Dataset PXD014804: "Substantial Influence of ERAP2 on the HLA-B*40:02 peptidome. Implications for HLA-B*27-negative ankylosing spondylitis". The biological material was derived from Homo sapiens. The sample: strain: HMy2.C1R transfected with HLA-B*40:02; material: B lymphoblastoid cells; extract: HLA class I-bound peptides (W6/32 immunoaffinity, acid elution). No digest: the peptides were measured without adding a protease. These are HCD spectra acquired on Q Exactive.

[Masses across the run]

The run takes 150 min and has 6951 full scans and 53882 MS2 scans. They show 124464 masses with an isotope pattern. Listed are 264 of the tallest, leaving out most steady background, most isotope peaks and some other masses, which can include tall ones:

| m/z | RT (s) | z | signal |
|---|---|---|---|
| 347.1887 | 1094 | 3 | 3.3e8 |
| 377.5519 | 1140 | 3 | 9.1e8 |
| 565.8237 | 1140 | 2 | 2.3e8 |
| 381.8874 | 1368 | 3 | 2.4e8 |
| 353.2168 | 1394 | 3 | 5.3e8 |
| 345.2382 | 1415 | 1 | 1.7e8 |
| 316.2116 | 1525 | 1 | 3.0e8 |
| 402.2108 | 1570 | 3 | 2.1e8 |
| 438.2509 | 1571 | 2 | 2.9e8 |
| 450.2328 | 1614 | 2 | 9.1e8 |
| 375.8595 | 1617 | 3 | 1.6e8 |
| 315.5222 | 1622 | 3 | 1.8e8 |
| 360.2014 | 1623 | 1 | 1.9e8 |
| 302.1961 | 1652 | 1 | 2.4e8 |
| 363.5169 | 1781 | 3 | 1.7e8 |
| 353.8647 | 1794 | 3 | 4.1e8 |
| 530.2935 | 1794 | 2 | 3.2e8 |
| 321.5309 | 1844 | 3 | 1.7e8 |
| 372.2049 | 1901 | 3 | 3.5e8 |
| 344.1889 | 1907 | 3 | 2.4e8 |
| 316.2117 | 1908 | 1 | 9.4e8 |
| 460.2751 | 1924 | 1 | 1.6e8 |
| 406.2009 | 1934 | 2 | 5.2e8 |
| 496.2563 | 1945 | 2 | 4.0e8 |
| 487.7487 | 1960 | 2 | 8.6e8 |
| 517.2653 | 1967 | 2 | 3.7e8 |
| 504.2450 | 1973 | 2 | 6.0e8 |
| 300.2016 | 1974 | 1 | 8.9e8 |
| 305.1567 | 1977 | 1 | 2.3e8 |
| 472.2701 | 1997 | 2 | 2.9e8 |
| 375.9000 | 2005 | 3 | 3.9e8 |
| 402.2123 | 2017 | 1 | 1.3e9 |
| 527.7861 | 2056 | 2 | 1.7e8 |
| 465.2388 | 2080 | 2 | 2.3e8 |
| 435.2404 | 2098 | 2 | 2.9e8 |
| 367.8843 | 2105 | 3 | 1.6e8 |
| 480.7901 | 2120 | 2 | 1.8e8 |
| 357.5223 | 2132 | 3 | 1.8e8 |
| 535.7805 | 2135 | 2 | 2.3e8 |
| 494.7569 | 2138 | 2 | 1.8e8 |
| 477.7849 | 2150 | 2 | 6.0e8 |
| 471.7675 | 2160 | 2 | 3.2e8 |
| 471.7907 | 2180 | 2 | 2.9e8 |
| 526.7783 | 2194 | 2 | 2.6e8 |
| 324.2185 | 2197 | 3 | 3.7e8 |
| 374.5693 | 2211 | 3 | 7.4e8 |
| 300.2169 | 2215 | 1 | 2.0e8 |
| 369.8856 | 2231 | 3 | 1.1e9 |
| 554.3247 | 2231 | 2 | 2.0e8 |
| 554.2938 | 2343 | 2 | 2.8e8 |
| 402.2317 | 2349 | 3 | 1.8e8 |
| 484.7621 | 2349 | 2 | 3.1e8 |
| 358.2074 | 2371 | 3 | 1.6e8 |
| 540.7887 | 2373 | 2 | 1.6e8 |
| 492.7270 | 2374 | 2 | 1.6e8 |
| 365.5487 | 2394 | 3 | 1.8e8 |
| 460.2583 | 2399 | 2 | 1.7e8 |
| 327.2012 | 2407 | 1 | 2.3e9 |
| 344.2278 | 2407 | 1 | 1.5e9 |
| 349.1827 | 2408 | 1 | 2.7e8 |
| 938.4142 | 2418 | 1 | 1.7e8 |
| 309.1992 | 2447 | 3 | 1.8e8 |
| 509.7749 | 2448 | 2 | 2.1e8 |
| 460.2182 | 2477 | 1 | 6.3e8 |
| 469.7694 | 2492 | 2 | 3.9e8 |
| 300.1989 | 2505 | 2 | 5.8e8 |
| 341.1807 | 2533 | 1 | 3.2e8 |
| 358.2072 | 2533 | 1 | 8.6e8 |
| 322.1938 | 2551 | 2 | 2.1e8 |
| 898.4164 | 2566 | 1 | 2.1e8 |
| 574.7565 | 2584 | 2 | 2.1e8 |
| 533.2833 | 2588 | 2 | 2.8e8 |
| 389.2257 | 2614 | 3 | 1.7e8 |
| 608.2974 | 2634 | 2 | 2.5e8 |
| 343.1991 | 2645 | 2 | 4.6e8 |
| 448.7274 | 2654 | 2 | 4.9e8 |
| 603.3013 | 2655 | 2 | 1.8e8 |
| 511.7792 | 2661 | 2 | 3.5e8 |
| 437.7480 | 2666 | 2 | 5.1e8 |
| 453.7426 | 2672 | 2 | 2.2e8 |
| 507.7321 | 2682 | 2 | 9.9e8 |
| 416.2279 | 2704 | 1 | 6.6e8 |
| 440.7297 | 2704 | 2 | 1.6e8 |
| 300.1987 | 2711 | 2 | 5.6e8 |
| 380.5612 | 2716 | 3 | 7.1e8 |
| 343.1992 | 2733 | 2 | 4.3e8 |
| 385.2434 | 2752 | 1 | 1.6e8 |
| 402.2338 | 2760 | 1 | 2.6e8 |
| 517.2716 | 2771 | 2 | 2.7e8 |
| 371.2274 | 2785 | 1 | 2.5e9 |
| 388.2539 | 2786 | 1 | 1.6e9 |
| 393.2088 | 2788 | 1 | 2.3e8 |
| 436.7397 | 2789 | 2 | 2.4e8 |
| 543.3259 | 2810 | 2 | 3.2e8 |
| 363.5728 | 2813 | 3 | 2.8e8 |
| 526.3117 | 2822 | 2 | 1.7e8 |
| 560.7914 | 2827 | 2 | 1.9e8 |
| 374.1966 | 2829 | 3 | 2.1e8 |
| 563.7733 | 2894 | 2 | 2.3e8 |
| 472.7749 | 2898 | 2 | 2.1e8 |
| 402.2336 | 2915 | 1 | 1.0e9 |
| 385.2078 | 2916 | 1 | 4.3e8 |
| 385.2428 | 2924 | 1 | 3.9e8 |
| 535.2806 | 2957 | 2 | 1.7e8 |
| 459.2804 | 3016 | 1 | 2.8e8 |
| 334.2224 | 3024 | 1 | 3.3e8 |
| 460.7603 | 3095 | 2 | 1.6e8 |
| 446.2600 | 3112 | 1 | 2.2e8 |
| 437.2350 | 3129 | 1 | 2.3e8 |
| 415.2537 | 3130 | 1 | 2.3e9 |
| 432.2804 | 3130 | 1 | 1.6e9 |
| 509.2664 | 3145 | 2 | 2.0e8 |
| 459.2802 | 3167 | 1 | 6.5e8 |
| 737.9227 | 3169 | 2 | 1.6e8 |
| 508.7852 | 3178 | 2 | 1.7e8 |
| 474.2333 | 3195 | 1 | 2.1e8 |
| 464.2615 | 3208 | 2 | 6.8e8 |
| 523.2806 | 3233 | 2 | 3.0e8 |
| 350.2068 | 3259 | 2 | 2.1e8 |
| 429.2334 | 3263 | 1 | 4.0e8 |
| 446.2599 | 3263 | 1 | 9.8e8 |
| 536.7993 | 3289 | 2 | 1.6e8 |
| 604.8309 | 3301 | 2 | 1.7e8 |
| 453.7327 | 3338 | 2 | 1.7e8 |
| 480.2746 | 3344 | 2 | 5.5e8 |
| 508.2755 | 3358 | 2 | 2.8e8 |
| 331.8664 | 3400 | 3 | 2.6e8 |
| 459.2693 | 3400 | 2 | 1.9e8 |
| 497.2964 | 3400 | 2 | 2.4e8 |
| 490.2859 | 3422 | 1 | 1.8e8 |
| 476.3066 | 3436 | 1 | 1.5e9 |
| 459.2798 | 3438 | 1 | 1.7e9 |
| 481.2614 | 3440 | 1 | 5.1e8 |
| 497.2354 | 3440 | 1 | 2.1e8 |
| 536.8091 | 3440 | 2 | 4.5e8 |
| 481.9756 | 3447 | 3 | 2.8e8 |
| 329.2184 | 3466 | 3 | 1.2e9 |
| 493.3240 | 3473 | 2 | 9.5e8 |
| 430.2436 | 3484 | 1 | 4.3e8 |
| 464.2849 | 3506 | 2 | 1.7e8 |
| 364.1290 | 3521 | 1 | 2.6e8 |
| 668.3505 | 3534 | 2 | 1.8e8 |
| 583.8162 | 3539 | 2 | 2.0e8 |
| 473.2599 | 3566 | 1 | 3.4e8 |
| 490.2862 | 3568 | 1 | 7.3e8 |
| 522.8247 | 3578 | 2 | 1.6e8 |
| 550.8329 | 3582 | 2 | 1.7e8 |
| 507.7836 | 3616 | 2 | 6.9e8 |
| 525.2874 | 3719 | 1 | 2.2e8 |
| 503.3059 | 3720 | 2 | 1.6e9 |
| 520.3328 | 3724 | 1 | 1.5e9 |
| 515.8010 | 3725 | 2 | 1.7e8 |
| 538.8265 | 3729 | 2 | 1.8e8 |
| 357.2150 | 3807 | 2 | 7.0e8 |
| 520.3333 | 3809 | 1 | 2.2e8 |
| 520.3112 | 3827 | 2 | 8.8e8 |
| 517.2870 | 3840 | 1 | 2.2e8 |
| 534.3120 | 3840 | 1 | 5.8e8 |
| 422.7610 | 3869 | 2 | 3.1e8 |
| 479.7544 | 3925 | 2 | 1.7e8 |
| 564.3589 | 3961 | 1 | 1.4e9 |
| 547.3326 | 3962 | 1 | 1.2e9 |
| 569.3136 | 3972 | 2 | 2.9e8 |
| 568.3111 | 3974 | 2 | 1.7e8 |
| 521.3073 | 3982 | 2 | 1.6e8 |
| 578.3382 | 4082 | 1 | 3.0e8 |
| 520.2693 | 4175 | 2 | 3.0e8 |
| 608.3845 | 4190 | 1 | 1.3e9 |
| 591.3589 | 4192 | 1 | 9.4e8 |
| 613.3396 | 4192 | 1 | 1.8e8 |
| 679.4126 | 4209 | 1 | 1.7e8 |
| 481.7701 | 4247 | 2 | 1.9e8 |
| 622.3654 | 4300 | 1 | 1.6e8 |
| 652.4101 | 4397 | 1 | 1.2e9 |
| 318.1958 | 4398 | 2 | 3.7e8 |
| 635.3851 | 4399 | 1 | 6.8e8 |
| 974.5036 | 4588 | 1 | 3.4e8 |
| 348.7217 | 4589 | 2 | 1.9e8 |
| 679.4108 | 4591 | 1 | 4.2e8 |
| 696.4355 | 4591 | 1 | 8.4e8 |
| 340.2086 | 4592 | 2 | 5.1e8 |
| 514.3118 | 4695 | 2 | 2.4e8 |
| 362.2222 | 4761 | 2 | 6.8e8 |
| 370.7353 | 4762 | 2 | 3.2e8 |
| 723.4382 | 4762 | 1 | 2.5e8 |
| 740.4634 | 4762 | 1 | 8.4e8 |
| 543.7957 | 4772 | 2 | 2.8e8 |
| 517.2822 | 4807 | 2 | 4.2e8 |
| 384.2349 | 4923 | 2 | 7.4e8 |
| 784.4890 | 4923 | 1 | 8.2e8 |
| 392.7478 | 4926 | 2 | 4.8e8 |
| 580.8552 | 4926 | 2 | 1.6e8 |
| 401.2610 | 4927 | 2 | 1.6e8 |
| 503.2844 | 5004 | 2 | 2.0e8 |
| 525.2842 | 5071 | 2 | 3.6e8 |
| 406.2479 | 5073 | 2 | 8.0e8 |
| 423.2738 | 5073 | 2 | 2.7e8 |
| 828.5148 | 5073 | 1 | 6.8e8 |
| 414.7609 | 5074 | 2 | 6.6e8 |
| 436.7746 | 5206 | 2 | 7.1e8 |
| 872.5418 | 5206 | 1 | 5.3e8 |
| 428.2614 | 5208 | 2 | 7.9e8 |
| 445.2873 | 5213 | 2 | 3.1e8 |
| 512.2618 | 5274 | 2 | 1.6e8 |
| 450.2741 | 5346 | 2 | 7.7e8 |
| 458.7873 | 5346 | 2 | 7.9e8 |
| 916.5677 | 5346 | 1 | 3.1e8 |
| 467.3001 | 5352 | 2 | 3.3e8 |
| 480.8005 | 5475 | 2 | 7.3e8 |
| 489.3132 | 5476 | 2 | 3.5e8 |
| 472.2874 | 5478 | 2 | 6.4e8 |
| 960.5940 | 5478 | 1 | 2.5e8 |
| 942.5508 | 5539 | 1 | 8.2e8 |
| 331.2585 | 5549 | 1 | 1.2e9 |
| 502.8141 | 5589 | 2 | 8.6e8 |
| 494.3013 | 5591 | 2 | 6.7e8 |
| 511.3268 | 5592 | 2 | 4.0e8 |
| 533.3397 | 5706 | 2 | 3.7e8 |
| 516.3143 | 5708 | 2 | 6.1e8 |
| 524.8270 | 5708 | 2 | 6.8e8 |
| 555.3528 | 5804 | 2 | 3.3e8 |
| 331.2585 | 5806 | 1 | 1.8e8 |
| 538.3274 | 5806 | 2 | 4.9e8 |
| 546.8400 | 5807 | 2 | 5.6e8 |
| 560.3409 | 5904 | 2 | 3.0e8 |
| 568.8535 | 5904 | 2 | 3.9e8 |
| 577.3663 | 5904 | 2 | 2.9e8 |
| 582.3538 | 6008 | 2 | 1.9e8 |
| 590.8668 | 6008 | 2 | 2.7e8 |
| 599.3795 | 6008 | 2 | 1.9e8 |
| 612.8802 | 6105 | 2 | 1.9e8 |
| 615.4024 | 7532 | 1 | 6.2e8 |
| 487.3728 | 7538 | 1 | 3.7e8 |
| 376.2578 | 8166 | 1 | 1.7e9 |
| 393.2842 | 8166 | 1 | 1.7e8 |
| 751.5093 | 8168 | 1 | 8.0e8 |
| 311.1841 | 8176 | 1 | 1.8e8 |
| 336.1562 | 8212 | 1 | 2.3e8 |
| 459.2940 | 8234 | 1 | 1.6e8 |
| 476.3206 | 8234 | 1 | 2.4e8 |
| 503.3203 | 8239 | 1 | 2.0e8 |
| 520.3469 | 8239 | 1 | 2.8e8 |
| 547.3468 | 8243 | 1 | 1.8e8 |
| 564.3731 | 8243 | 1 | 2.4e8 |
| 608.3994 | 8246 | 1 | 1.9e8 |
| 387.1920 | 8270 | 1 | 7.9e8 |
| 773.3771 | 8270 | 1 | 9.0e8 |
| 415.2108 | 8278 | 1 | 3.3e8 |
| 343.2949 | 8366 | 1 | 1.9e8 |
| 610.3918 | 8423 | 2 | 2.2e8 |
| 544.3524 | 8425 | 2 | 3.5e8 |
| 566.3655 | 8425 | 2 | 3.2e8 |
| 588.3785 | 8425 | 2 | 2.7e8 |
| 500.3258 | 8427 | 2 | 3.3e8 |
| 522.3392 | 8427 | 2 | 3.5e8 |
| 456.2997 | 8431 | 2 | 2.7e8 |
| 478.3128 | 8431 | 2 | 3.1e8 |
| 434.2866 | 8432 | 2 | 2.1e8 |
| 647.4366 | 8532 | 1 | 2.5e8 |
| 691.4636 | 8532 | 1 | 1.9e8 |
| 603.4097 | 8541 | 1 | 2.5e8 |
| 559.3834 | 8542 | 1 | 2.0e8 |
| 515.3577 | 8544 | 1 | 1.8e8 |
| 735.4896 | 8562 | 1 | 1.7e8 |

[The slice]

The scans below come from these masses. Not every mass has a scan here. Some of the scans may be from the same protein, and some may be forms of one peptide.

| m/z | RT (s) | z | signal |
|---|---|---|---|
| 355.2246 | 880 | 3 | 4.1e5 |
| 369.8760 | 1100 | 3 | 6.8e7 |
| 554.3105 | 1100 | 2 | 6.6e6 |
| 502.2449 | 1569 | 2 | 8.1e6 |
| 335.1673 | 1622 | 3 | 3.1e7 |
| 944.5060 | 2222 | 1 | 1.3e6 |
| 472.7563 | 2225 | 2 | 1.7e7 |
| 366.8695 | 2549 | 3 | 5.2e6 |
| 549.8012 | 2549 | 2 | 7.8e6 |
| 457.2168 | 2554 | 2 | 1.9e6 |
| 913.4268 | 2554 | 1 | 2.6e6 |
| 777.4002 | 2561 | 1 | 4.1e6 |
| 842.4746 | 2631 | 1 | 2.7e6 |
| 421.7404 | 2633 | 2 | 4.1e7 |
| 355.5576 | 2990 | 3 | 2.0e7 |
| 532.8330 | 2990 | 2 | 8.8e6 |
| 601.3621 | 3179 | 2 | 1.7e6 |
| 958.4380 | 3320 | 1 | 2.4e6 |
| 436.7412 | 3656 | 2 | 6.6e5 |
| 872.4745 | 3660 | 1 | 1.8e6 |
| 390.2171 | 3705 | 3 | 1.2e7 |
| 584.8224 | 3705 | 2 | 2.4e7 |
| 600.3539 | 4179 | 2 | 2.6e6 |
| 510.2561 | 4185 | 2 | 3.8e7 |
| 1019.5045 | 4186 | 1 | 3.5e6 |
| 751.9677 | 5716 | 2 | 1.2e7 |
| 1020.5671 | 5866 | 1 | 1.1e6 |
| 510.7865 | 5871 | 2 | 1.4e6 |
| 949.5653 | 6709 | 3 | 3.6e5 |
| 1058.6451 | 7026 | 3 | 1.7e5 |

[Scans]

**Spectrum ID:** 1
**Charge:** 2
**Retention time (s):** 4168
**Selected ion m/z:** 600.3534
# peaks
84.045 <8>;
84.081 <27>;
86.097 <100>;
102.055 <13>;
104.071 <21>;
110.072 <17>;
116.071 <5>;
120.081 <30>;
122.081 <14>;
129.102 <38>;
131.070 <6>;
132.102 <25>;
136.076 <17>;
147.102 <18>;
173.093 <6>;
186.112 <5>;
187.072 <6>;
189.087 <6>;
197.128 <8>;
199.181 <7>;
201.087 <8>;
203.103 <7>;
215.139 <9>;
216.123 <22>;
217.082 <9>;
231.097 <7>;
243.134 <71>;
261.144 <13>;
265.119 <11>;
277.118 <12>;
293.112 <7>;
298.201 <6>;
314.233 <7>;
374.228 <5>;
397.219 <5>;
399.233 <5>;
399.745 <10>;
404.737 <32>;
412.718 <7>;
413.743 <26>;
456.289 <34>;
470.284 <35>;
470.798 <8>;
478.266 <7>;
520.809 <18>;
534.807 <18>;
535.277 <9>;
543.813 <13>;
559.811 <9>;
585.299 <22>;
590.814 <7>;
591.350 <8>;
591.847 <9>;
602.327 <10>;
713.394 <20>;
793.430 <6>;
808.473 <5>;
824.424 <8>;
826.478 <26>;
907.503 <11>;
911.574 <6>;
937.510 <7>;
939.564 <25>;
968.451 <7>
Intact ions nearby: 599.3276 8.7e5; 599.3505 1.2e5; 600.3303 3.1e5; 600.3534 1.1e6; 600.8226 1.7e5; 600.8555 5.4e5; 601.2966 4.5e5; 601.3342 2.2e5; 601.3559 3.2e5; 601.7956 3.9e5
Marked peaks: y1 +L (132.102) | y2 +E (261.144) | y3 +I (374.228) | b3 +REI (399.233) | b5 +AD (585.299) | b6 +K (713.394) | b7 +L (826.478) | b7(2+) (413.743) | b8 +I (939.564) | b8(2+) (470.284) | b9(2+) +E (534.807) | y2-H2O (243.134) | b7-H2O (808.473) | b7-H2O(2+) (404.737) | p-H2O(2+) (591.350) | AD internal (187.072) | immonium E-H2O (84.045) | immonium K-NH3 (84.081) | immonium L/I (86.097) | immonium E (102.055) | p-H2O(2+)+i (591.847)
ID: REIADKLIEL (fairly high, 95%)

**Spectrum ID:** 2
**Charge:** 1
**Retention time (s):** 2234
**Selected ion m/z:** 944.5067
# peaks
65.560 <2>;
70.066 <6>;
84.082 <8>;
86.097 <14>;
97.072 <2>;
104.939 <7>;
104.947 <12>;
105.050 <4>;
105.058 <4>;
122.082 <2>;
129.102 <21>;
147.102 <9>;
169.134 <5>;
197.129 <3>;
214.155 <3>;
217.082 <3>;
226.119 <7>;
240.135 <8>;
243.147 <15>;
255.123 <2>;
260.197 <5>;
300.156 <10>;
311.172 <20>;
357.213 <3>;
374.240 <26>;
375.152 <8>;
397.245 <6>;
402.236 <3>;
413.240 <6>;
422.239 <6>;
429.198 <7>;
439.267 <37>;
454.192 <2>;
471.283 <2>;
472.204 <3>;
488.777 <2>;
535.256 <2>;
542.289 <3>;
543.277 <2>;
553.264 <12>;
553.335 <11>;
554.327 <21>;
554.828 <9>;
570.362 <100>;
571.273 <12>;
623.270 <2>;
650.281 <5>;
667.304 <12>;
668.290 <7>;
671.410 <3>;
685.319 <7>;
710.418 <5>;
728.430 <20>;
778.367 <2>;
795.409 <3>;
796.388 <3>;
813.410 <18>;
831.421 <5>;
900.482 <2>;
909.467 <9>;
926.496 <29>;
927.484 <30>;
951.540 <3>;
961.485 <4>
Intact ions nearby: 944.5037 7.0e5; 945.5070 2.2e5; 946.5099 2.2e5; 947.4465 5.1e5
Marked peaks: y2 +KL (260.197) | y3 +N (374.240) | y5 +PV (570.362) | y6 +T (671.410) | y7 +G (728.430) | b2 +SE (217.082) | b4 +GT (375.152) | b5 +P (472.204) | b6 +V (571.273) | b7 +N (685.319) | b8 +K (813.410) | y5-NH3 (553.335) | y7-H2O (710.418) | b5-H2O (454.192) | b6-H2O (553.264) | b7-H2O (667.304) | b7-NH3 (668.290) | b8-NH3 (796.388) | a6 (543.277) | p-H2O (926.496) | p-NH3 (927.484) | PV-CO internal (169.134) | PV internal (197.129) | NK internal (243.147) | PVN internal (311.172) | PVNK internal (439.267) | immonium P (70.066) | immonium K-NH3 (84.082) | immonium L/I (86.097)
ID: SEGTPVNKL (high, 99%)

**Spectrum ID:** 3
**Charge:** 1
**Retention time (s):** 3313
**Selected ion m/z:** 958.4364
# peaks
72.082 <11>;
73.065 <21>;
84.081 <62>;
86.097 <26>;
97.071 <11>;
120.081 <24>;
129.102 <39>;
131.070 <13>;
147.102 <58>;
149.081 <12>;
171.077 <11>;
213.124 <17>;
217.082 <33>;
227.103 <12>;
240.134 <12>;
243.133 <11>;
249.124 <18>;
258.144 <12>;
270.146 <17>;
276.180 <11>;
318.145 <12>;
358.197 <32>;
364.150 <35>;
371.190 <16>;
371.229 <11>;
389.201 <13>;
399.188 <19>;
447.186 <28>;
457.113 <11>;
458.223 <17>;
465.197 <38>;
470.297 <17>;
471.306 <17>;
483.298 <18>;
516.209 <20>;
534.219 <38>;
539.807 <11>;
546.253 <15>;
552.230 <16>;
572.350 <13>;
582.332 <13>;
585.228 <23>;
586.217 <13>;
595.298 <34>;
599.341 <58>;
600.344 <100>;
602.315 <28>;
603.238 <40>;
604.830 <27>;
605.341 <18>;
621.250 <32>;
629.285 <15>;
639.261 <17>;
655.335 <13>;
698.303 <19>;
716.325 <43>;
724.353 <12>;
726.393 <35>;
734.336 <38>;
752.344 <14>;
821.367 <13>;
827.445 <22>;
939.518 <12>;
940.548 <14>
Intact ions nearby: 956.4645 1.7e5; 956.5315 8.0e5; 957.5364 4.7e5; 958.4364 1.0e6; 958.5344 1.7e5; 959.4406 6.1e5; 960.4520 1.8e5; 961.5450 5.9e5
Marked peaks: y6 (595.298) | b2 +SE (217.082) | b3 +F (364.150) | b4 +T (465.197) | b5 +S (552.230) | b6 +S (639.261) | b7 +L (752.344) | y4-H2O (389.201) | y7-H2O (724.353) | b4-H2O (447.186) | b5-H2O (534.219) | b6-H2O (621.250) | b7-H2O (734.336) | b8-H2O (821.367) | immonium L/I (86.097) | immonium F (120.081)
ID: SEFTSSLST (high, 99%)

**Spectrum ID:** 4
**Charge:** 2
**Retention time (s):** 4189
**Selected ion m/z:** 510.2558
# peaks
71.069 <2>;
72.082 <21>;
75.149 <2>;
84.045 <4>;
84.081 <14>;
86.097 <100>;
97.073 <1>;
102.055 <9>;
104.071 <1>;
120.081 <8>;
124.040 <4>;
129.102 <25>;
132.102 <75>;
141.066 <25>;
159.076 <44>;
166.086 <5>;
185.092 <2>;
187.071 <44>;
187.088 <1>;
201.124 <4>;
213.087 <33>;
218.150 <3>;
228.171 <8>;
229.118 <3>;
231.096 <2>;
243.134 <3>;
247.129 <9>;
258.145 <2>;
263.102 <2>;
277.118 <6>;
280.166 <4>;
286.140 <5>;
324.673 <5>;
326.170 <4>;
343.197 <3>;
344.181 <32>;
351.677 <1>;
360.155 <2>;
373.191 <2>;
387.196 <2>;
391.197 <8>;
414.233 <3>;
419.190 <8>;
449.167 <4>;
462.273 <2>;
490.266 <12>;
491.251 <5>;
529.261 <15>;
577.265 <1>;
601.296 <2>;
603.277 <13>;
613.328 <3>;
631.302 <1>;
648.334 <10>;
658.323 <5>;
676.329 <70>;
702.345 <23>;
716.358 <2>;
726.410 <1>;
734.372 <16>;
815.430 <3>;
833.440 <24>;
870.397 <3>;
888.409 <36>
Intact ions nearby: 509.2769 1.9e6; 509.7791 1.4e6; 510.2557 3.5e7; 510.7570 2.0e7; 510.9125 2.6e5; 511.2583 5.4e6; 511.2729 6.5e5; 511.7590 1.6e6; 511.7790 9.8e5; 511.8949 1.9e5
Marked peaks: y1 +L (132.102) | y2 +D (247.129) | y3 +P (344.181) | y4 +F (491.251) | y6 +KD (734.372) | y7 +V (833.440) | b2 +GE (187.071) | b3 +V (286.140) | b4 +K (414.233) | b5 +D (529.261) | b6 +F (676.329) | b7(2+) +P (387.196) | b8 +D (888.409) | y2-H2O (229.118) | y3-H2O (326.170) | y6-H2O (716.358) | y7-H2O (815.430) | b6-H2O (658.323) | b8-H2O (870.397) | a2 (159.076) | a3 (258.145) | a6 (648.334) | PD-CO internal (185.092) | PD internal (213.087) | VK internal (228.171) | DF internal (263.102) | VKD internal (343.197) | DFP internal (360.155) | KDF internal (391.197) | VKDF internal (490.266) | immonium V (72.082) | immonium E-H2O (84.045) | immonium K-NH3 (84.081) | immonium L/I (86.097) | immonium E (102.055) | immonium F (120.081)
ID: GEVKDFPDL (high, 99%)

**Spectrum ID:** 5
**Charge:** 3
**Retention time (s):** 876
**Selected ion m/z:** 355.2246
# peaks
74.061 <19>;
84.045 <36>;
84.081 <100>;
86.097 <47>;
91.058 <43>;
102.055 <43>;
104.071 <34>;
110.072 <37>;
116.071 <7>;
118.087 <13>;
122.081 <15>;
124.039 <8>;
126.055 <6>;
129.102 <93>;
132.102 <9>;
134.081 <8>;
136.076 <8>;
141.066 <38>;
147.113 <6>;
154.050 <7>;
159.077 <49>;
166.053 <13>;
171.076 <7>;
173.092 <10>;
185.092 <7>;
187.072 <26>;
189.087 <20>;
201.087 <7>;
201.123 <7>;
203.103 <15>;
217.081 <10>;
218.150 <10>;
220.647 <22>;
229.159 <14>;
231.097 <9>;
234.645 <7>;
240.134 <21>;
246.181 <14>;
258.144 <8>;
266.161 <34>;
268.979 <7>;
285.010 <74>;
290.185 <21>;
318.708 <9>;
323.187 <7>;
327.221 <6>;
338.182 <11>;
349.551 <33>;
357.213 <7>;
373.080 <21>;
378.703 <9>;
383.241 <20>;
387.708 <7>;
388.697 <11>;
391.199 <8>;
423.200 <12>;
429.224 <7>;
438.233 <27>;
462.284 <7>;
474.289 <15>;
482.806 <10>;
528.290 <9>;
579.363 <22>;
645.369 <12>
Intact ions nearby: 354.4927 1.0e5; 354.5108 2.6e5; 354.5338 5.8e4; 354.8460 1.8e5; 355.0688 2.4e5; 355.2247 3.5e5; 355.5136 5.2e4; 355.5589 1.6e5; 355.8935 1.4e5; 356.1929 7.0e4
Marked peaks: y1 +V (118.087) | y2 +K (246.181) | y3 +H (383.241) | y5 +PV (579.363) | y5(2+) (290.185) | b2 +KE (258.144) | b2-H2O (240.134) | b4-NH3(2+) (234.645) | p-NH3(3+) (349.551) | immonium E-H2O (84.045) | immonium K-NH3 (84.081) | immonium E (102.055) | immonium H (110.072)
ID: KEKVPVHKV (high, 98%)

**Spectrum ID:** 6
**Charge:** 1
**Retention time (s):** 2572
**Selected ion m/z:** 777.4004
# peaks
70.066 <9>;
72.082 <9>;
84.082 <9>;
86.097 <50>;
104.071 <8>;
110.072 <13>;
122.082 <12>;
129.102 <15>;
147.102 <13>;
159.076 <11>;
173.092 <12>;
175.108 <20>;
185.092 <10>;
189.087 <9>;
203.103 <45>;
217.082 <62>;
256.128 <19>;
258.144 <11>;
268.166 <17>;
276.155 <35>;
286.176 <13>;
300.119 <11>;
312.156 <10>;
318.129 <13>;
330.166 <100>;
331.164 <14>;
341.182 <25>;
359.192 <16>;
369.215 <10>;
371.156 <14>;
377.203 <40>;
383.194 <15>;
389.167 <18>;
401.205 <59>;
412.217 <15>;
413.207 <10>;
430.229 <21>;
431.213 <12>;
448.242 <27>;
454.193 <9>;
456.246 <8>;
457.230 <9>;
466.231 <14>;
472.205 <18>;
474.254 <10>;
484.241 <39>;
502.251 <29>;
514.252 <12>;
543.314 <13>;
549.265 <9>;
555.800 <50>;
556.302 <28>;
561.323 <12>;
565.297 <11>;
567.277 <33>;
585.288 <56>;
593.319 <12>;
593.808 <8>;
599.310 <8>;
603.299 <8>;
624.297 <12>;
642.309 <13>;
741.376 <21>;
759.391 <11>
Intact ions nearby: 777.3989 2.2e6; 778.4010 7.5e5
Marked peaks: y2 +GV (175.108) | y3 +T (276.155) | y4 +T (377.203) | y5 +A (448.242) | y6 +I (561.323) | b2 +SE (217.082) | b3 +I (330.166) | b4 +A (401.205) | b5 +T (502.251) | b6 +T (603.299) | y3-H2O (258.144) | y4-H2O (359.192) | y5-H2O (430.229) | y6-H2O (543.314) | b4-H2O (383.194) | b5-H2O (484.241) | b6-H2O (585.288) | b7-H2O (642.309) | a2 (189.087) | a5 (474.254) | p-H2O (759.391) | TG internal (159.076) | AT internal (173.092) | TT-H2O internal (185.092) | TT internal (203.103) | IAT-H2O internal (268.166) | IAT internal (286.176) | ATTG internal (331.164) | immonium V (72.082) | immonium L/I (86.097)
ID: SEIATTGV (high, 99%)

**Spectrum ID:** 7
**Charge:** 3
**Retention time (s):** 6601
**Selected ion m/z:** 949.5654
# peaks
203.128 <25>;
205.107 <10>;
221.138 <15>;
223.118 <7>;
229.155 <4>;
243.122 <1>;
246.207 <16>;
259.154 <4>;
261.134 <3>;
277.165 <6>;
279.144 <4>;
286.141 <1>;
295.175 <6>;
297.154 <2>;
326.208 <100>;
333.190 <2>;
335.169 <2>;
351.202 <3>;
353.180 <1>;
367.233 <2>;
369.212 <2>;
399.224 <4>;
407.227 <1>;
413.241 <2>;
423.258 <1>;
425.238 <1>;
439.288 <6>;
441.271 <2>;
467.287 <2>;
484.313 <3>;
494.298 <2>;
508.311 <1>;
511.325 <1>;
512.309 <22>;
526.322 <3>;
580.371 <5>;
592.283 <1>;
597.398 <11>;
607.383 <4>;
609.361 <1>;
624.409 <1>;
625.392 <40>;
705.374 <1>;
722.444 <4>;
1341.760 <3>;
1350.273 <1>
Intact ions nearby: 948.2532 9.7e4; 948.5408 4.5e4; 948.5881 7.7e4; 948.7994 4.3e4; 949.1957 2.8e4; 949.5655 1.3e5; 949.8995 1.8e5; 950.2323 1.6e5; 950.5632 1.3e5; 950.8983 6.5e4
Marked peaks: no assignments
ID: not identified

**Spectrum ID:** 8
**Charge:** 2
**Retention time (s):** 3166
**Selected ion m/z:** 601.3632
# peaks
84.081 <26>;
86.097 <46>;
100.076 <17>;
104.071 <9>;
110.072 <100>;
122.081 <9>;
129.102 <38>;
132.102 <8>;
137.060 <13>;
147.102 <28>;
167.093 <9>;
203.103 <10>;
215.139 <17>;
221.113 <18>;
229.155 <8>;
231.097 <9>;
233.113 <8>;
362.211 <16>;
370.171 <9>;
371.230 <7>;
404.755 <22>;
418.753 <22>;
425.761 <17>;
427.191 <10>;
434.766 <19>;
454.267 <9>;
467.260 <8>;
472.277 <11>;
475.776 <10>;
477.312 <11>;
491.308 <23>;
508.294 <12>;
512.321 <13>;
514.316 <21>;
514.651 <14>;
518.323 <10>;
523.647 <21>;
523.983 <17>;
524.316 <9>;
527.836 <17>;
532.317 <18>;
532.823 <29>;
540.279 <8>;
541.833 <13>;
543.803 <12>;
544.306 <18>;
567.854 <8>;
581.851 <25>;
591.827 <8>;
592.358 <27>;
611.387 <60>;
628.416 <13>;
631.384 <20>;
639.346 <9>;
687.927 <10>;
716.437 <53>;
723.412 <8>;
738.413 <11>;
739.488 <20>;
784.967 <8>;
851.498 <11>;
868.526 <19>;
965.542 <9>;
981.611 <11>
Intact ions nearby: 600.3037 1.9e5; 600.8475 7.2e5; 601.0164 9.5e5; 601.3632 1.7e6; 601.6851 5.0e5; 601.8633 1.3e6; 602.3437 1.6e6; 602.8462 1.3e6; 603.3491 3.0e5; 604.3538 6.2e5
Marked peaks: y2 +TT (221.113) | b4 (512.321) | b5 +V (611.387) | b6 +K (739.488) | b7 +E (868.526) | b7(2+) (434.766) | b8 +L (981.611) | b8(2+) (491.308) | b9(2+) +T (541.833) | y2-H2O (203.103) | b7-NH3 (851.498) | b7-H2O(2+) (425.761) | b9-H2O(2+) (532.823) | p-H2O(2+) (592.358) | KEL internal (371.230) | KELT internal (472.277) | immonium K-NH3 (84.081) | immonium L/I (86.097)
ID: REILVKELTT (high, 99%)

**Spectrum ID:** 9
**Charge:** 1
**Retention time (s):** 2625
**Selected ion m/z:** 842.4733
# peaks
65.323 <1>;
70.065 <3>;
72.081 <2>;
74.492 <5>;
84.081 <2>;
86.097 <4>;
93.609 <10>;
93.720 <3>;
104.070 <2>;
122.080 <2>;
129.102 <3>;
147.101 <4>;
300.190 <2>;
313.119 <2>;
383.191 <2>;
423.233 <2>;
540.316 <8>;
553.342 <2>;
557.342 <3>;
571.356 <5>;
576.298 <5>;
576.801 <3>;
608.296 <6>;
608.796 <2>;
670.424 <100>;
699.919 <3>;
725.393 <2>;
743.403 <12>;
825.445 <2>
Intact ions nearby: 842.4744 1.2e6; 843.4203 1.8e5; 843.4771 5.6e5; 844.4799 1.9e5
Marked peaks: y5 (557.342) | y6 +I (670.424) | b4 (383.191) | b7 +VSR (725.393) | y5-NH3 (540.316) | p-NH3 (825.445) | immonium P (70.065) | immonium V (72.081) | immonium L/I (86.097)
ID: GDIPVSRV (fairly high, 95%)

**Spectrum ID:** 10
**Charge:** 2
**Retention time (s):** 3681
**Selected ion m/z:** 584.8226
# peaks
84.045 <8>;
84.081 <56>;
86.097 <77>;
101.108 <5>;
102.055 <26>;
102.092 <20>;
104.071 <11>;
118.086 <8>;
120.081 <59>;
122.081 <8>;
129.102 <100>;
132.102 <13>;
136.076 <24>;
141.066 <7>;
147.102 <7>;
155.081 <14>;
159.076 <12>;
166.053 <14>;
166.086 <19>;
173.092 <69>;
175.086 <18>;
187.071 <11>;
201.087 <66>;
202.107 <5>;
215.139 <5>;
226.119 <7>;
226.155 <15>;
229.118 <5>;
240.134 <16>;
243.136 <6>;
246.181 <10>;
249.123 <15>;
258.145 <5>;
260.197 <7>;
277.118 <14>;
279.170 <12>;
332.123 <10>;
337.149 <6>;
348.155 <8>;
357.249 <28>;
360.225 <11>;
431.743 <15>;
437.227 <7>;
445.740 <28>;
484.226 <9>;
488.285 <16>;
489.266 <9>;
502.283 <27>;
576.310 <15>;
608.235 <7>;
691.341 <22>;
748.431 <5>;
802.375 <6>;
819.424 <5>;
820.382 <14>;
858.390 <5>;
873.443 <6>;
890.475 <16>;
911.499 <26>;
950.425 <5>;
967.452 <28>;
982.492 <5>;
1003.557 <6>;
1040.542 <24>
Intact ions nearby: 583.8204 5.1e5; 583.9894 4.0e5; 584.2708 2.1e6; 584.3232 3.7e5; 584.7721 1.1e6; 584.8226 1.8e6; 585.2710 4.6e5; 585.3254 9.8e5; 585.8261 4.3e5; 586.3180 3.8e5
Marked peaks: y1 +F (166.086) | y2 +I (279.170) | y6 (748.431) | y7 +Y (911.499) | y8 +E (1040.542) | b2 +KE (258.145) | b7 (890.475) | b7(2+) (445.740) | b8 +I (1003.557) | b8(2+) (502.283) | b2-H2O (240.134) | b7-NH3 (873.443) | b7-NH3(2+) (437.227) | a1 (101.108) | p-NH3(2+) (576.310) | immonium E-H2O (84.045) | immonium K-NH3 (84.081) | immonium L/I (86.097) | immonium E (102.055) | immonium F (120.081) | immonium Y (136.076)
ID: KEYERAIIF (fairly high, 95%)

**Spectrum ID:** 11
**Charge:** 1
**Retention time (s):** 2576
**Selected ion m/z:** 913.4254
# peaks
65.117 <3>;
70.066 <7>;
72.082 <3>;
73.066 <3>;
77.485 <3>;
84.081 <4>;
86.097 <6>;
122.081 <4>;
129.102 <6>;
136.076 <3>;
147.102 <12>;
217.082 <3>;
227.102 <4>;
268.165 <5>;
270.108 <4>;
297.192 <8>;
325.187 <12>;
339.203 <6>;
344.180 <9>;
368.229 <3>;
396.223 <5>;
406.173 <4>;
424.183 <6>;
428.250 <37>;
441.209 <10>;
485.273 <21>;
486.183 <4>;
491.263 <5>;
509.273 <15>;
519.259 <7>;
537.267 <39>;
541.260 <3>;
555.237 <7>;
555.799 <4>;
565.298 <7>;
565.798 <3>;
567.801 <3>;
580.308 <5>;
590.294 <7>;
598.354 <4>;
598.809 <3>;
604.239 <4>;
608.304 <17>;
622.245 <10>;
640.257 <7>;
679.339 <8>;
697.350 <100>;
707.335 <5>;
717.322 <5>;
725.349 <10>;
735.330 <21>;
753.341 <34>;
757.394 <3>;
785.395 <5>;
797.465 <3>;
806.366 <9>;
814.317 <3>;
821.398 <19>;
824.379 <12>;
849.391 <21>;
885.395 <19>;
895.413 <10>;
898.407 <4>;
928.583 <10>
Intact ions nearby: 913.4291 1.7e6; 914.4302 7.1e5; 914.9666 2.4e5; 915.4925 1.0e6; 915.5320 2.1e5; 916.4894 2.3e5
Marked peaks: y5 (428.250) | y6 +G (485.273) | y8 +PD (697.350) | b2 +SE (217.082) | b5 +PDG (486.183) | b7 +PG (640.257) | b8 +I (753.341) | b9 +A (824.379) | y8-H2O (679.339) | b7-H2O (622.245) | b8-H2O (735.330) | b9-H2O (806.366) | a8 (725.349) | p-H2O (895.413) | EP internal (227.102) | PGI internal (268.165) | PDG internal (270.108) | GPGI internal (325.187) | PGIA internal (339.203) | PDGPG internal (424.183) | PDGPGI internal (537.267) | immonium P (70.066) | immonium L/I (86.097)
ID: SEPDGPGIAA (high, 99%)

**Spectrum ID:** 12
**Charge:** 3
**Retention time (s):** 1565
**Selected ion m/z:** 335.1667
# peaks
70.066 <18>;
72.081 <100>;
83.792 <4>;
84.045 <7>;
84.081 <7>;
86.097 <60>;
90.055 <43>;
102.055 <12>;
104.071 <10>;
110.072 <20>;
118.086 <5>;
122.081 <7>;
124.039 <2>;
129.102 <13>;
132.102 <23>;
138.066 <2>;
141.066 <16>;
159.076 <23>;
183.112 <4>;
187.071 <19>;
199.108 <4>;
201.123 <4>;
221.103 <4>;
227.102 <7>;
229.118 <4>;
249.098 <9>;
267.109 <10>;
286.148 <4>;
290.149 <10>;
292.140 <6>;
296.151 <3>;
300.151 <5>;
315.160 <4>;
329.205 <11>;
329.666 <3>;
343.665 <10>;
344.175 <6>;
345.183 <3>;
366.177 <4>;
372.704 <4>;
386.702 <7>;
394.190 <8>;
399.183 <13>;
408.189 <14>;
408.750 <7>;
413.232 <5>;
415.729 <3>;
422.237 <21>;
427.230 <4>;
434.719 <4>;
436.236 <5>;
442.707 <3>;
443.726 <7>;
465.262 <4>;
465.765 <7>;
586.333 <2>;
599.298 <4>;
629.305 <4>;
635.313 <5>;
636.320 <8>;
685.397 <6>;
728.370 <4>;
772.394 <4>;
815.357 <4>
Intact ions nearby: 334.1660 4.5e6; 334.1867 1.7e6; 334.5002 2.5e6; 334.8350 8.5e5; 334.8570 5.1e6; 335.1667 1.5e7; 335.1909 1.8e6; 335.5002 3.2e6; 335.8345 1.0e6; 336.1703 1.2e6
Marked peaks: y1 +A (90.055) | b2 +GE (187.071) | b3 +K (315.160) | b5 +FH (599.298) | b5(2+) (300.151) | b6(2+) +S (343.665) | b7 +E (815.357) | b7(2+) (408.189) | b7-H2O(2+) (399.183) | a2 (159.076) | KFH internal (413.232) | immonium V (72.081) | immonium E-H2O (84.045) | immonium K-NH3 (84.081) | immonium E (102.055) | immonium H (110.072)
ID: GEKFHSEVA (high, 99%)

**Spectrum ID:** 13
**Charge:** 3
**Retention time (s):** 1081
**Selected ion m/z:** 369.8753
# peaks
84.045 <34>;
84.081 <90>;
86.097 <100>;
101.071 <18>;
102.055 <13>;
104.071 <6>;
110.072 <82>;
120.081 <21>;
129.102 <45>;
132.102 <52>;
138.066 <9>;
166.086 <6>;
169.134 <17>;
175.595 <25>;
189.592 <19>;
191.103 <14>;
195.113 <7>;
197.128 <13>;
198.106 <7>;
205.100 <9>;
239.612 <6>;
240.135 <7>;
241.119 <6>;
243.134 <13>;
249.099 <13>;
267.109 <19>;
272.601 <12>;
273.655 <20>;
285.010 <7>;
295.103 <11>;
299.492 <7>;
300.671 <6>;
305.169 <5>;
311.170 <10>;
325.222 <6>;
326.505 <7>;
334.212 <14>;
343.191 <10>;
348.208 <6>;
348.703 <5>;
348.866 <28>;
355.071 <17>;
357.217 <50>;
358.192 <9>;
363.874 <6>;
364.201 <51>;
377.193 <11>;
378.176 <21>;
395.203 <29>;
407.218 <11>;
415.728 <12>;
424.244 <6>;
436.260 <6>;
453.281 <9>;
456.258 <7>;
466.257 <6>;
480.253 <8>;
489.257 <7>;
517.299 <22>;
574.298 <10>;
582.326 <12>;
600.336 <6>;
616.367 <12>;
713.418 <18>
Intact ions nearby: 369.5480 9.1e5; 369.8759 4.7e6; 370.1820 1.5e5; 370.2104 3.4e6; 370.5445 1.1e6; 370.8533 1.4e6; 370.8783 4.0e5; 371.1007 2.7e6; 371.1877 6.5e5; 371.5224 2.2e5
Marked peaks: y1 +L (132.102) | y4 +KQE (517.299) | y5 +V (616.367) | y6 +P (713.418) | y6(2+) (357.217) | b3 +KEH (395.203) | b3(2+) (198.106) | b7(2+) (424.244) | y2-H2O (243.134) | y6-H2O(2+) (348.208) | y6-NH3(2+) (348.703) | b2-H2O (240.135) | b2-NH3 (241.119) | b3-H2O (377.193) | b3-NH3 (378.176) | b3-NH3(2+) (189.592) | b5-NH3 (574.298) | b7-NH3(2+) (415.728) | b8-NH3(2+) (480.253) | p-H2O(3+) (363.874) | p-NH3(3+) (364.201) | PV-CO internal (169.134) | PV internal (197.128) | EH-H2O internal (249.099) | EH internal (267.109) | PVK internal (325.222) | PVKQ internal (453.281) | PVKQE internal (582.326) | immonium E-H2O (84.045) | immonium K-NH3 (84.081) | immonium L/I (86.097) | immonium Q (101.071) | immonium E (102.055) | immonium H (110.072)
ID: KEHPVKQEL (high, 99%)

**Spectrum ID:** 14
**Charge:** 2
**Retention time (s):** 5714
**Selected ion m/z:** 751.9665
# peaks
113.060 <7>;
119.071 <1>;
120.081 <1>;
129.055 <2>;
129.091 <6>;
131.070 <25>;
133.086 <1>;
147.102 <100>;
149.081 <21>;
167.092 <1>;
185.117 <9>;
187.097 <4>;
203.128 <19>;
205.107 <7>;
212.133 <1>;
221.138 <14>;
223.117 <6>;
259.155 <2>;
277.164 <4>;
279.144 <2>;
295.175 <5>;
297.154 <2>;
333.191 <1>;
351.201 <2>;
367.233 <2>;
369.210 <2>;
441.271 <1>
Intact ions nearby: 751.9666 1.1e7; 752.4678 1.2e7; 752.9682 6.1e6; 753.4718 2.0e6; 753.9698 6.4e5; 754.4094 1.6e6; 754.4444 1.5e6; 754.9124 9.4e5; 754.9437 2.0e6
Marked peaks: no assignments
ID: unassigned

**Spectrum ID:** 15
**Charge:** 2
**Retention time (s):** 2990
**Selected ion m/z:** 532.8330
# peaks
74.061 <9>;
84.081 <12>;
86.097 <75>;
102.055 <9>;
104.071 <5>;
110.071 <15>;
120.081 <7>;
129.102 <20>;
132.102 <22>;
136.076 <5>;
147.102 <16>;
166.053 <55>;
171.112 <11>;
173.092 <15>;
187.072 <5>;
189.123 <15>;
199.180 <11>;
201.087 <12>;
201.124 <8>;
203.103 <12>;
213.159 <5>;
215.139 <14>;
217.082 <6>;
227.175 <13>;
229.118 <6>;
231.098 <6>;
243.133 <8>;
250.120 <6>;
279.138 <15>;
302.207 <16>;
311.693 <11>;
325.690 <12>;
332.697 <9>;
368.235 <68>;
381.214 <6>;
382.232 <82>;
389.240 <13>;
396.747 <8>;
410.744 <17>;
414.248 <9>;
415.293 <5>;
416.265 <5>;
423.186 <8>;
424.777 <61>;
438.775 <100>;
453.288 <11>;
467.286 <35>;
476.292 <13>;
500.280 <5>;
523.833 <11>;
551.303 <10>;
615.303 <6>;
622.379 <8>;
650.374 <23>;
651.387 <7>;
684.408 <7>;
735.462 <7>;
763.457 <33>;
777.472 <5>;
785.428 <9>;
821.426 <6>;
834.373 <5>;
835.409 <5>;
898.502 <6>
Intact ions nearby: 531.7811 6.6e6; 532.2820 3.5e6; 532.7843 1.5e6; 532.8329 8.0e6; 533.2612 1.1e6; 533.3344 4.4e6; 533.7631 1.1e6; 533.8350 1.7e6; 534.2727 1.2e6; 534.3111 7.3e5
Marked peaks: y1 +L (132.102) | y2 +G (189.123) | y3 +L (302.207) | y4 +L (415.293) | b3 +REK (414.248) | b4 +H (551.303) | b5 +V (650.374) | b5(2+) (325.690) | b6 +L (763.457) | b6(2+) (382.232) | b7(2+) +L (438.775) | b8(2+) +G (467.286) | y2-H2O (171.112) | a5 (622.379) | a6 (735.462) | LL-CO internal (199.180) | VL internal (213.159) | LL internal (227.175) | immonium K-NH3 (84.081) | immonium L/I (86.097) | immonium E (102.055) | immonium H (110.071)
ID: REKHVLLGL (high, 99%)

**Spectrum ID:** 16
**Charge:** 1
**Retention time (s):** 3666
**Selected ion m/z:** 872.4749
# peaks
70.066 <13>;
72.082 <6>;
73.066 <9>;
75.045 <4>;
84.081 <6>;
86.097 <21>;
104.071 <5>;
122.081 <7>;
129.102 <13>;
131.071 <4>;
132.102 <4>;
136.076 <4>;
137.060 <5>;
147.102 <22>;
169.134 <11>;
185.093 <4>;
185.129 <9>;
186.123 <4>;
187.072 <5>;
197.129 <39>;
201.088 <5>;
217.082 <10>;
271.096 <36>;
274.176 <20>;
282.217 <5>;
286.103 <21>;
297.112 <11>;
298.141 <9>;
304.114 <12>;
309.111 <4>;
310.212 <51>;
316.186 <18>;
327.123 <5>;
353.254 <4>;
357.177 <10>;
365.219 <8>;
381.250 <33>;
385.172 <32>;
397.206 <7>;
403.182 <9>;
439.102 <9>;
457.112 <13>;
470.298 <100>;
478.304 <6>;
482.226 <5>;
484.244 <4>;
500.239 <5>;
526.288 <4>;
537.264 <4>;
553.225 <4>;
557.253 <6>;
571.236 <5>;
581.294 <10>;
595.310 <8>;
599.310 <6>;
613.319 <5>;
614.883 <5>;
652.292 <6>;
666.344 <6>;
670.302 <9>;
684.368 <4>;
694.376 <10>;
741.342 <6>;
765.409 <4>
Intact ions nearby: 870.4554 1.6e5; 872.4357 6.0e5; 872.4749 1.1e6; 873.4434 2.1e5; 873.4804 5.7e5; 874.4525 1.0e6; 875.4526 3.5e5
Marked peaks: y3 +IAA (274.176) | y5 +PV (470.298) | b2 +SE (217.082) | b3 +S (304.114) | b4 +V (403.182) | b5 +P (500.239) | b4-H2O (385.172) | b5-H2O (482.226) | b6-H2O (581.294) | b7-H2O (694.376) | b8-H2O (765.409) | PVI internal (310.212) | PVIA internal (381.250) | immonium P (70.066) | immonium V (72.082) | immonium L/I (86.097)
ID: SESVPVIAA (high, 99%)

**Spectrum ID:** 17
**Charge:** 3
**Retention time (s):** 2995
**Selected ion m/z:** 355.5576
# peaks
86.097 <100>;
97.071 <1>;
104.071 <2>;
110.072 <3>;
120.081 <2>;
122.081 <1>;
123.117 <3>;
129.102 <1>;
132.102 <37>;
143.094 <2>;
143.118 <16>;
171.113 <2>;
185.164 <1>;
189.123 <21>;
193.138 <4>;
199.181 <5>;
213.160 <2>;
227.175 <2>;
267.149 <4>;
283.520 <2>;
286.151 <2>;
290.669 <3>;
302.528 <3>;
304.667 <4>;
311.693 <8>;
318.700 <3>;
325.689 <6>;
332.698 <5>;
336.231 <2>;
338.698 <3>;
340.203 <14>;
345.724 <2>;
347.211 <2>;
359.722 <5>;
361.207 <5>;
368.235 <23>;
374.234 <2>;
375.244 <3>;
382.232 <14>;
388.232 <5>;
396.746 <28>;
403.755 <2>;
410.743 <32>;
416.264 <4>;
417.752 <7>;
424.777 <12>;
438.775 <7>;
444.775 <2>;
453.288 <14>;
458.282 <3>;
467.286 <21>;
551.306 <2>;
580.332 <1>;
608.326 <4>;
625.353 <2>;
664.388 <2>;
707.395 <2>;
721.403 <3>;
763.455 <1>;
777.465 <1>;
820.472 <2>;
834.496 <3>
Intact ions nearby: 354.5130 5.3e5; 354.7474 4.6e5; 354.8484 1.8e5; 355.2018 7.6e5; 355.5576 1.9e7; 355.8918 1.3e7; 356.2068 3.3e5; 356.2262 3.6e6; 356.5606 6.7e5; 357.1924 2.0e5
The same neutral mass as scan 15, at another charge and at about the same time. Recurring here: that scan's b4, b5(2+), b6, b6(2+), b7(2+), b8(2+), y1 and y2.
Marked peaks: y1 +L (132.102) | y2 +G (189.123) | b2 +RE (286.151) | b4 +KH (551.306) | b5(2+) +V (325.689) | b6 +L (763.455) | b6(2+) (382.232) | b7(2+) +L (438.775) | b8(2+) +G (467.286) | y2-H2O (171.113) | b4-H2O(2+) (267.149) | b8-H2O(2+) (458.282) | VL-CO internal (185.164) | LL-CO internal (199.181) | VL internal (213.160) | LL internal (227.175) | immonium L/I (86.097) | immonium H (110.072)
ID: REKHVLLGL (high, 99%)

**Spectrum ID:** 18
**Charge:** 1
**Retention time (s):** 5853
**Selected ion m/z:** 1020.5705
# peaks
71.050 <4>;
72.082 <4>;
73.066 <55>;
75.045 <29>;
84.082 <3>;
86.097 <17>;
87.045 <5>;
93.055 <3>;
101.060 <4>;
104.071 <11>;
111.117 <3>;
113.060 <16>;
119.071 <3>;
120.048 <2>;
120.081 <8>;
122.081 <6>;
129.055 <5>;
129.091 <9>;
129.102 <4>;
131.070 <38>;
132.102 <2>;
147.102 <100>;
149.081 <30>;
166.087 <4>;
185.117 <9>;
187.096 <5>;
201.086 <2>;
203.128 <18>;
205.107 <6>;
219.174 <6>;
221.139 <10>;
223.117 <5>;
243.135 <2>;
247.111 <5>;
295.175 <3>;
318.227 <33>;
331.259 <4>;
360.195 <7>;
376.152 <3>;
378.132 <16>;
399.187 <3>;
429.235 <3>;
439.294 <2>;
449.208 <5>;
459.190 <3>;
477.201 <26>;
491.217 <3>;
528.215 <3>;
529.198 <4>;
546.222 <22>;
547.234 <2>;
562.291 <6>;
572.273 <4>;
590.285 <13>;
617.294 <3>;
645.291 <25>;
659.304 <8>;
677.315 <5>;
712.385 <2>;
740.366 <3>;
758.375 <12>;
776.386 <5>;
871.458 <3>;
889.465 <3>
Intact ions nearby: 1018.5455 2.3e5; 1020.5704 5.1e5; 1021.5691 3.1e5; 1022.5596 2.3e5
Marked peaks: y1 +L (132.102) | b3 +TEM[+15.9949] (378.132) | b4 +V (477.201) | b5 +I (590.285) | b6 +S (677.315) | b7 +V (776.386) | b8 +L (889.465) | b4-H2O (459.190) | b5-H2O (572.273) | b6-H2O (659.304) | b7-CH4SO (712.385) | b7-H2O (758.375) | b8-H2O (871.458) | a4 (449.208) | a5 (562.291) | immonium V (72.082) | immonium L/I (86.097)
ID: TEM[+15.9949]VISVLL (high, 99%)

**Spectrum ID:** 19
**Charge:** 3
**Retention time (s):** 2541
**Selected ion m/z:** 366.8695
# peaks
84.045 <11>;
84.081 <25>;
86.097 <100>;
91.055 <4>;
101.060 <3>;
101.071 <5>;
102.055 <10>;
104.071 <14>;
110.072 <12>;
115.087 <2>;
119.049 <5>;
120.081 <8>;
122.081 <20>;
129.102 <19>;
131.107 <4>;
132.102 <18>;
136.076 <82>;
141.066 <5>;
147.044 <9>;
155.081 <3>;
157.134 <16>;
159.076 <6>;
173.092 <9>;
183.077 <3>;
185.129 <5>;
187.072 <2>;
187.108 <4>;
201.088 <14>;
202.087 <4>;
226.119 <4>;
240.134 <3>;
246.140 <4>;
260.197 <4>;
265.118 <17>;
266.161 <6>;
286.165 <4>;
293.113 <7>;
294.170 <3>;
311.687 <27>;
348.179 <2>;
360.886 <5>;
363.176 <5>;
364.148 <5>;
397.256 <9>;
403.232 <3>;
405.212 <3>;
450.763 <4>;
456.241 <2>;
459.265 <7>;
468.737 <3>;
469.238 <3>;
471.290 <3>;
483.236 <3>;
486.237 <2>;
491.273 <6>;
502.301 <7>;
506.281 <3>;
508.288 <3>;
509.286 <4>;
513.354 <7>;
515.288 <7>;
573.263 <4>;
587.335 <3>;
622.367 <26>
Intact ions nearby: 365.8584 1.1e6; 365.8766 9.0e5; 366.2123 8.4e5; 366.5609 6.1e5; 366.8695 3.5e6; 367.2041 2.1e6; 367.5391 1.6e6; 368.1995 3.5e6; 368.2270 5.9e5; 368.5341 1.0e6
Marked peaks: y1 +L (132.102) | y2 +K (260.197) | y3 +H (397.256) | y5 +PQ (622.367) | y5(2+) (311.687) | b2 +YE (293.113) | b3 +A (364.148) | y4-NH3 (508.288) | y8-H2O(2+) (459.265) | a2 (265.118) | AL-CO internal (157.134) | EA-CO internal (173.092) | EA-H2O internal (183.077) | AL internal (185.129) | EA internal (201.088) | PQ internal (226.119) | HK internal (266.161) | PQH internal (363.176) | PQHK internal (491.273) | immonium E-H2O (84.045) | immonium K-NH3 (84.081) | immonium L/I (86.097) | immonium Q (101.071) | immonium E (102.055) | immonium H (110.072) | immonium Y (136.076)
ID: YEALPQHKL (high, 99%)

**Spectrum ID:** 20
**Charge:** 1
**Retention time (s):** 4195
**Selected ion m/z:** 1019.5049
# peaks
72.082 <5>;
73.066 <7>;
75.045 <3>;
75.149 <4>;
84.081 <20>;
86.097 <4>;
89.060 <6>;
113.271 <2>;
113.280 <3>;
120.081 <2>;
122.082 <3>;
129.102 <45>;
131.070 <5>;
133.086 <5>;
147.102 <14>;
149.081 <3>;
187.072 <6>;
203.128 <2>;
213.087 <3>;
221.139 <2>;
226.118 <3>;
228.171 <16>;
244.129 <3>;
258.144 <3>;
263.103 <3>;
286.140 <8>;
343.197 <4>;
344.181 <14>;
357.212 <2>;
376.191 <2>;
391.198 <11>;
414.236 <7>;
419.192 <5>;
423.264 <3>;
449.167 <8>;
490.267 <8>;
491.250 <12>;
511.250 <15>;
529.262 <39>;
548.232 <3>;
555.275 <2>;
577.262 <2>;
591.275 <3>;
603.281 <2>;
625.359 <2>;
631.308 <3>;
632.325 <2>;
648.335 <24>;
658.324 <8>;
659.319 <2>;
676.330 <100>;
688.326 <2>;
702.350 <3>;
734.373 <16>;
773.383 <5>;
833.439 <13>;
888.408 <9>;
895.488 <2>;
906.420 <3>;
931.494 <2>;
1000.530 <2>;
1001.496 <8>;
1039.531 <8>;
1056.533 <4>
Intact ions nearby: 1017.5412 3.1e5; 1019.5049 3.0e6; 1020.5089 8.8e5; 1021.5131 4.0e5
The same neutral mass as scan 4, at another charge and at about the same time. Recurring here: that scan's b4, b5, b6, b8, y3, y4, y6 and y7.
Marked peaks: y3 +PDL (344.181) | y4 +F (491.250) | y6 +KD (734.373) | y7 +V (833.439) | b2 +GE (187.072) | b3 +V (286.140) | b4 +K (414.236) | b5 +D (529.262) | b6 +F (676.330) | b7 +P (773.383) | b8 +D (888.408) | b5-H2O (511.250) | b6-H2O (658.324) | a3 (258.144) | a6 (648.335) | p-H2O (1001.496) | PD internal (213.087) | VK internal (228.171) | KD internal (244.129) | DF internal (263.103) | VKD internal (343.197) | EVK internal (357.212) | KDF internal (391.198) | VKDF internal (490.267) | immonium V (72.082) | immonium K-NH3 (84.081) | immonium L/I (86.097) | immonium F (120.081)
ID: GEVKDFPDL (high, 99%)

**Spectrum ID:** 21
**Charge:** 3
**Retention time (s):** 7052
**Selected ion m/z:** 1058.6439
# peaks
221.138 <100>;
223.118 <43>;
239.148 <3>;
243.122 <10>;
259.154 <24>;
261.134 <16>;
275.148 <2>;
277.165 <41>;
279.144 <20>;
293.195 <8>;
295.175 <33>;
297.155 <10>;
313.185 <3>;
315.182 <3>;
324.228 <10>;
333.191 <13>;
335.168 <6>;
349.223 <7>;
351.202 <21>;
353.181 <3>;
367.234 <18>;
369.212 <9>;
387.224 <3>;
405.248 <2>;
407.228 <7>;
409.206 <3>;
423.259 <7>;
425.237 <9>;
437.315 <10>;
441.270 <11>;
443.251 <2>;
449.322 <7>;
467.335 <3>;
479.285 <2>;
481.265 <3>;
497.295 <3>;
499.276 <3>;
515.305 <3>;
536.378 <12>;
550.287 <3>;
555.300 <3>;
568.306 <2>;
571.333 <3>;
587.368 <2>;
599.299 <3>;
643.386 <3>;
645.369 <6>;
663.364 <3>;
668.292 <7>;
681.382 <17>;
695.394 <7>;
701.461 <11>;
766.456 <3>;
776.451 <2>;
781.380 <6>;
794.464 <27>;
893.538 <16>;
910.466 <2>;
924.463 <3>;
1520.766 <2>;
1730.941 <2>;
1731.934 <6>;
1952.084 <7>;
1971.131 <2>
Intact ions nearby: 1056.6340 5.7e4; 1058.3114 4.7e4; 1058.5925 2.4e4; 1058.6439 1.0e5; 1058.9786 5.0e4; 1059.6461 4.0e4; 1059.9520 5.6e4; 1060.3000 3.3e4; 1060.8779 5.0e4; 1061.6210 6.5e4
Marked peaks: no assignments
ID: none found

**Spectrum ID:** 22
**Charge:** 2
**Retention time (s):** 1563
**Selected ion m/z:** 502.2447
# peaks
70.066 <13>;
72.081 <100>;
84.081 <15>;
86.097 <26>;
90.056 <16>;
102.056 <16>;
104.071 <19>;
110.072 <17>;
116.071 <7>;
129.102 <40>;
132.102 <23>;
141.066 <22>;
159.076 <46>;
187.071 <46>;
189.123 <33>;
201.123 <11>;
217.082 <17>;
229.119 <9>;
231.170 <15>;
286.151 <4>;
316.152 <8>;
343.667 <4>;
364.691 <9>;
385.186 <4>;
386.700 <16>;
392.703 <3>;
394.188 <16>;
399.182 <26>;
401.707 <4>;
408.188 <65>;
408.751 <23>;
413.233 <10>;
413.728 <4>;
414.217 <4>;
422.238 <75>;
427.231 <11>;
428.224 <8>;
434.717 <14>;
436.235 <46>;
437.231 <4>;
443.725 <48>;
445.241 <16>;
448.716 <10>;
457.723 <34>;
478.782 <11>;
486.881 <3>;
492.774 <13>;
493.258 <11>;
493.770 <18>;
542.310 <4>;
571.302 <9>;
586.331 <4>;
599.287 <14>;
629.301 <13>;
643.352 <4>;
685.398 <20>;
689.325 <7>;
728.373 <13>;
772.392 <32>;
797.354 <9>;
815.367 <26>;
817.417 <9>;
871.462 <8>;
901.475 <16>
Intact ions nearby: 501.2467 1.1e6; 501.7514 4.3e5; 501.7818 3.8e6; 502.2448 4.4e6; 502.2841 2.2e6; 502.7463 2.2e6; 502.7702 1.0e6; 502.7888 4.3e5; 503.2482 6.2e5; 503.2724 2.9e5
The same neutral mass as scan 12, in a different charge state and at about the same time. Recurring here: that scan's b2, b5, b6(2+), b7, b7(2+) and y1.
Marked peaks: y1 +A (90.056) | y2 +V (189.123) | y6 (689.325) | y7 +K (817.417) | b2 +GE (187.071) | b5 +KFH (599.287) | b6(2+) +S (343.667) | b7 +E (815.367) | b7(2+) (408.188) | b8(2+) +V (457.723) | b7-H2O (797.354) | b7-H2O(2+) (399.182) | b8-H2O(2+) (448.716) | a2 (159.076) | a5 (571.302) | SEV internal (316.152) | KFH internal (413.233) | immonium V (72.081) | immonium K-NH3 (84.081) | immonium E (102.056) | immonium H (110.072)
ID: GEKFHSEVA (high, 99%)

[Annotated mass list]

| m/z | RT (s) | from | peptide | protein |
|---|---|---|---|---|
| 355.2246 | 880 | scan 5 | KEKVPVHKV | CROT |
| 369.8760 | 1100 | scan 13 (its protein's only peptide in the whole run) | KEHPVKQEL | C1D (rests on one peptide) |
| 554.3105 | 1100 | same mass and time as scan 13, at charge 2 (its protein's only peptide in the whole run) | KEHPVKQEL | C1D (rests on one peptide) |
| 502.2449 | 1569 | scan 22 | GEKFHSEVA | GGA2 |
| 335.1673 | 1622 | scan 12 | GEKFHSEVA | GGA2 |
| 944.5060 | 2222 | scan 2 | SEGTPVNKL | FRMD8 |
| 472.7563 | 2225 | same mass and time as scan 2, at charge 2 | SEGTPVNKL | FRMD8 |
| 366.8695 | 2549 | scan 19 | YEALPQHKL | DNMT1 |
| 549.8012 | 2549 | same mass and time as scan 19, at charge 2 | YEALPQHKL | DNMT1 |
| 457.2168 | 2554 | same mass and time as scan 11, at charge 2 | SEPDGPGIAA | CROT |
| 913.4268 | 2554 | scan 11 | SEPDGPGIAA | CROT |
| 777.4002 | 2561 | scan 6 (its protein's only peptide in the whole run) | SEIATTGV | PIAS4 (rests on one peptide) |
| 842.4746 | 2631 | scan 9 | GDIPVSRV | GGA2 |
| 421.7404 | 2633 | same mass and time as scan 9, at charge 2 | GDIPVSRV | GGA2 |
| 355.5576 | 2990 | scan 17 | REKHVLLGL | FRMD8 (or a close relative) |
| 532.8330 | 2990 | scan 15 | REKHVLLGL | FRMD8 (or a close relative) |
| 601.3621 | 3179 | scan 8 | REILVKELTT | IRF4 |
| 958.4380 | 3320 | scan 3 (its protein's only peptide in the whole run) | SEFTSSLST | PPP6R3 (rests on one peptide) |
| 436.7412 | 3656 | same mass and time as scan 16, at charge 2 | SESVPVIAA | CEP120 |
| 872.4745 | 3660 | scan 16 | SESVPVIAA | CEP120 |
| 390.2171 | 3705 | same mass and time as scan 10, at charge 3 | KEYERAIIF | STOM |
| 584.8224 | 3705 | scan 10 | KEYERAIIF | STOM |
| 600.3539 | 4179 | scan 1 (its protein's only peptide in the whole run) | REIADKLIEL | E2F4 (rests on one peptide) |
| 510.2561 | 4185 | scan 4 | GEVKDFPDL | GGA2 |
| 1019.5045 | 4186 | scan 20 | GEVKDFPDL | GGA2 |
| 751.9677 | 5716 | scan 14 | unknown | - |
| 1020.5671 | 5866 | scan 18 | TEM[+15.9949]VISVLL | ANAPC5 |
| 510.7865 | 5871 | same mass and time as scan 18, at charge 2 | TEM[+15.9949]VISVLL | ANAPC5 |
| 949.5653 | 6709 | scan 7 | unknown | - |
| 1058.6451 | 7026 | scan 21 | unknown | - |

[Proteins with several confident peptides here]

- Scans 2, 15 and 17: 2 peptides of FERM domain-containing protein 8 (FRMD8, Q9BZ67). These scans cover residues 307-315 and 342-350 of its 464 residues. 1 of the peptides could also come from a close relative.
- Scans 4, 9, 12, 20 and 22: 3 peptides of ADP-ribosylation factor-binding protein GGA2 (GGA2, Q9UJY4). These scans cover residues 94-102, 329-336 and 599-607 of its 613 residues.
- Scans 5 and 11: 2 peptides of Peroxisomal carnitine O-octanoyltransferase (CROT, Q9UKG9). These scans cover residues 141-149 and 230-239 of its 612 residues.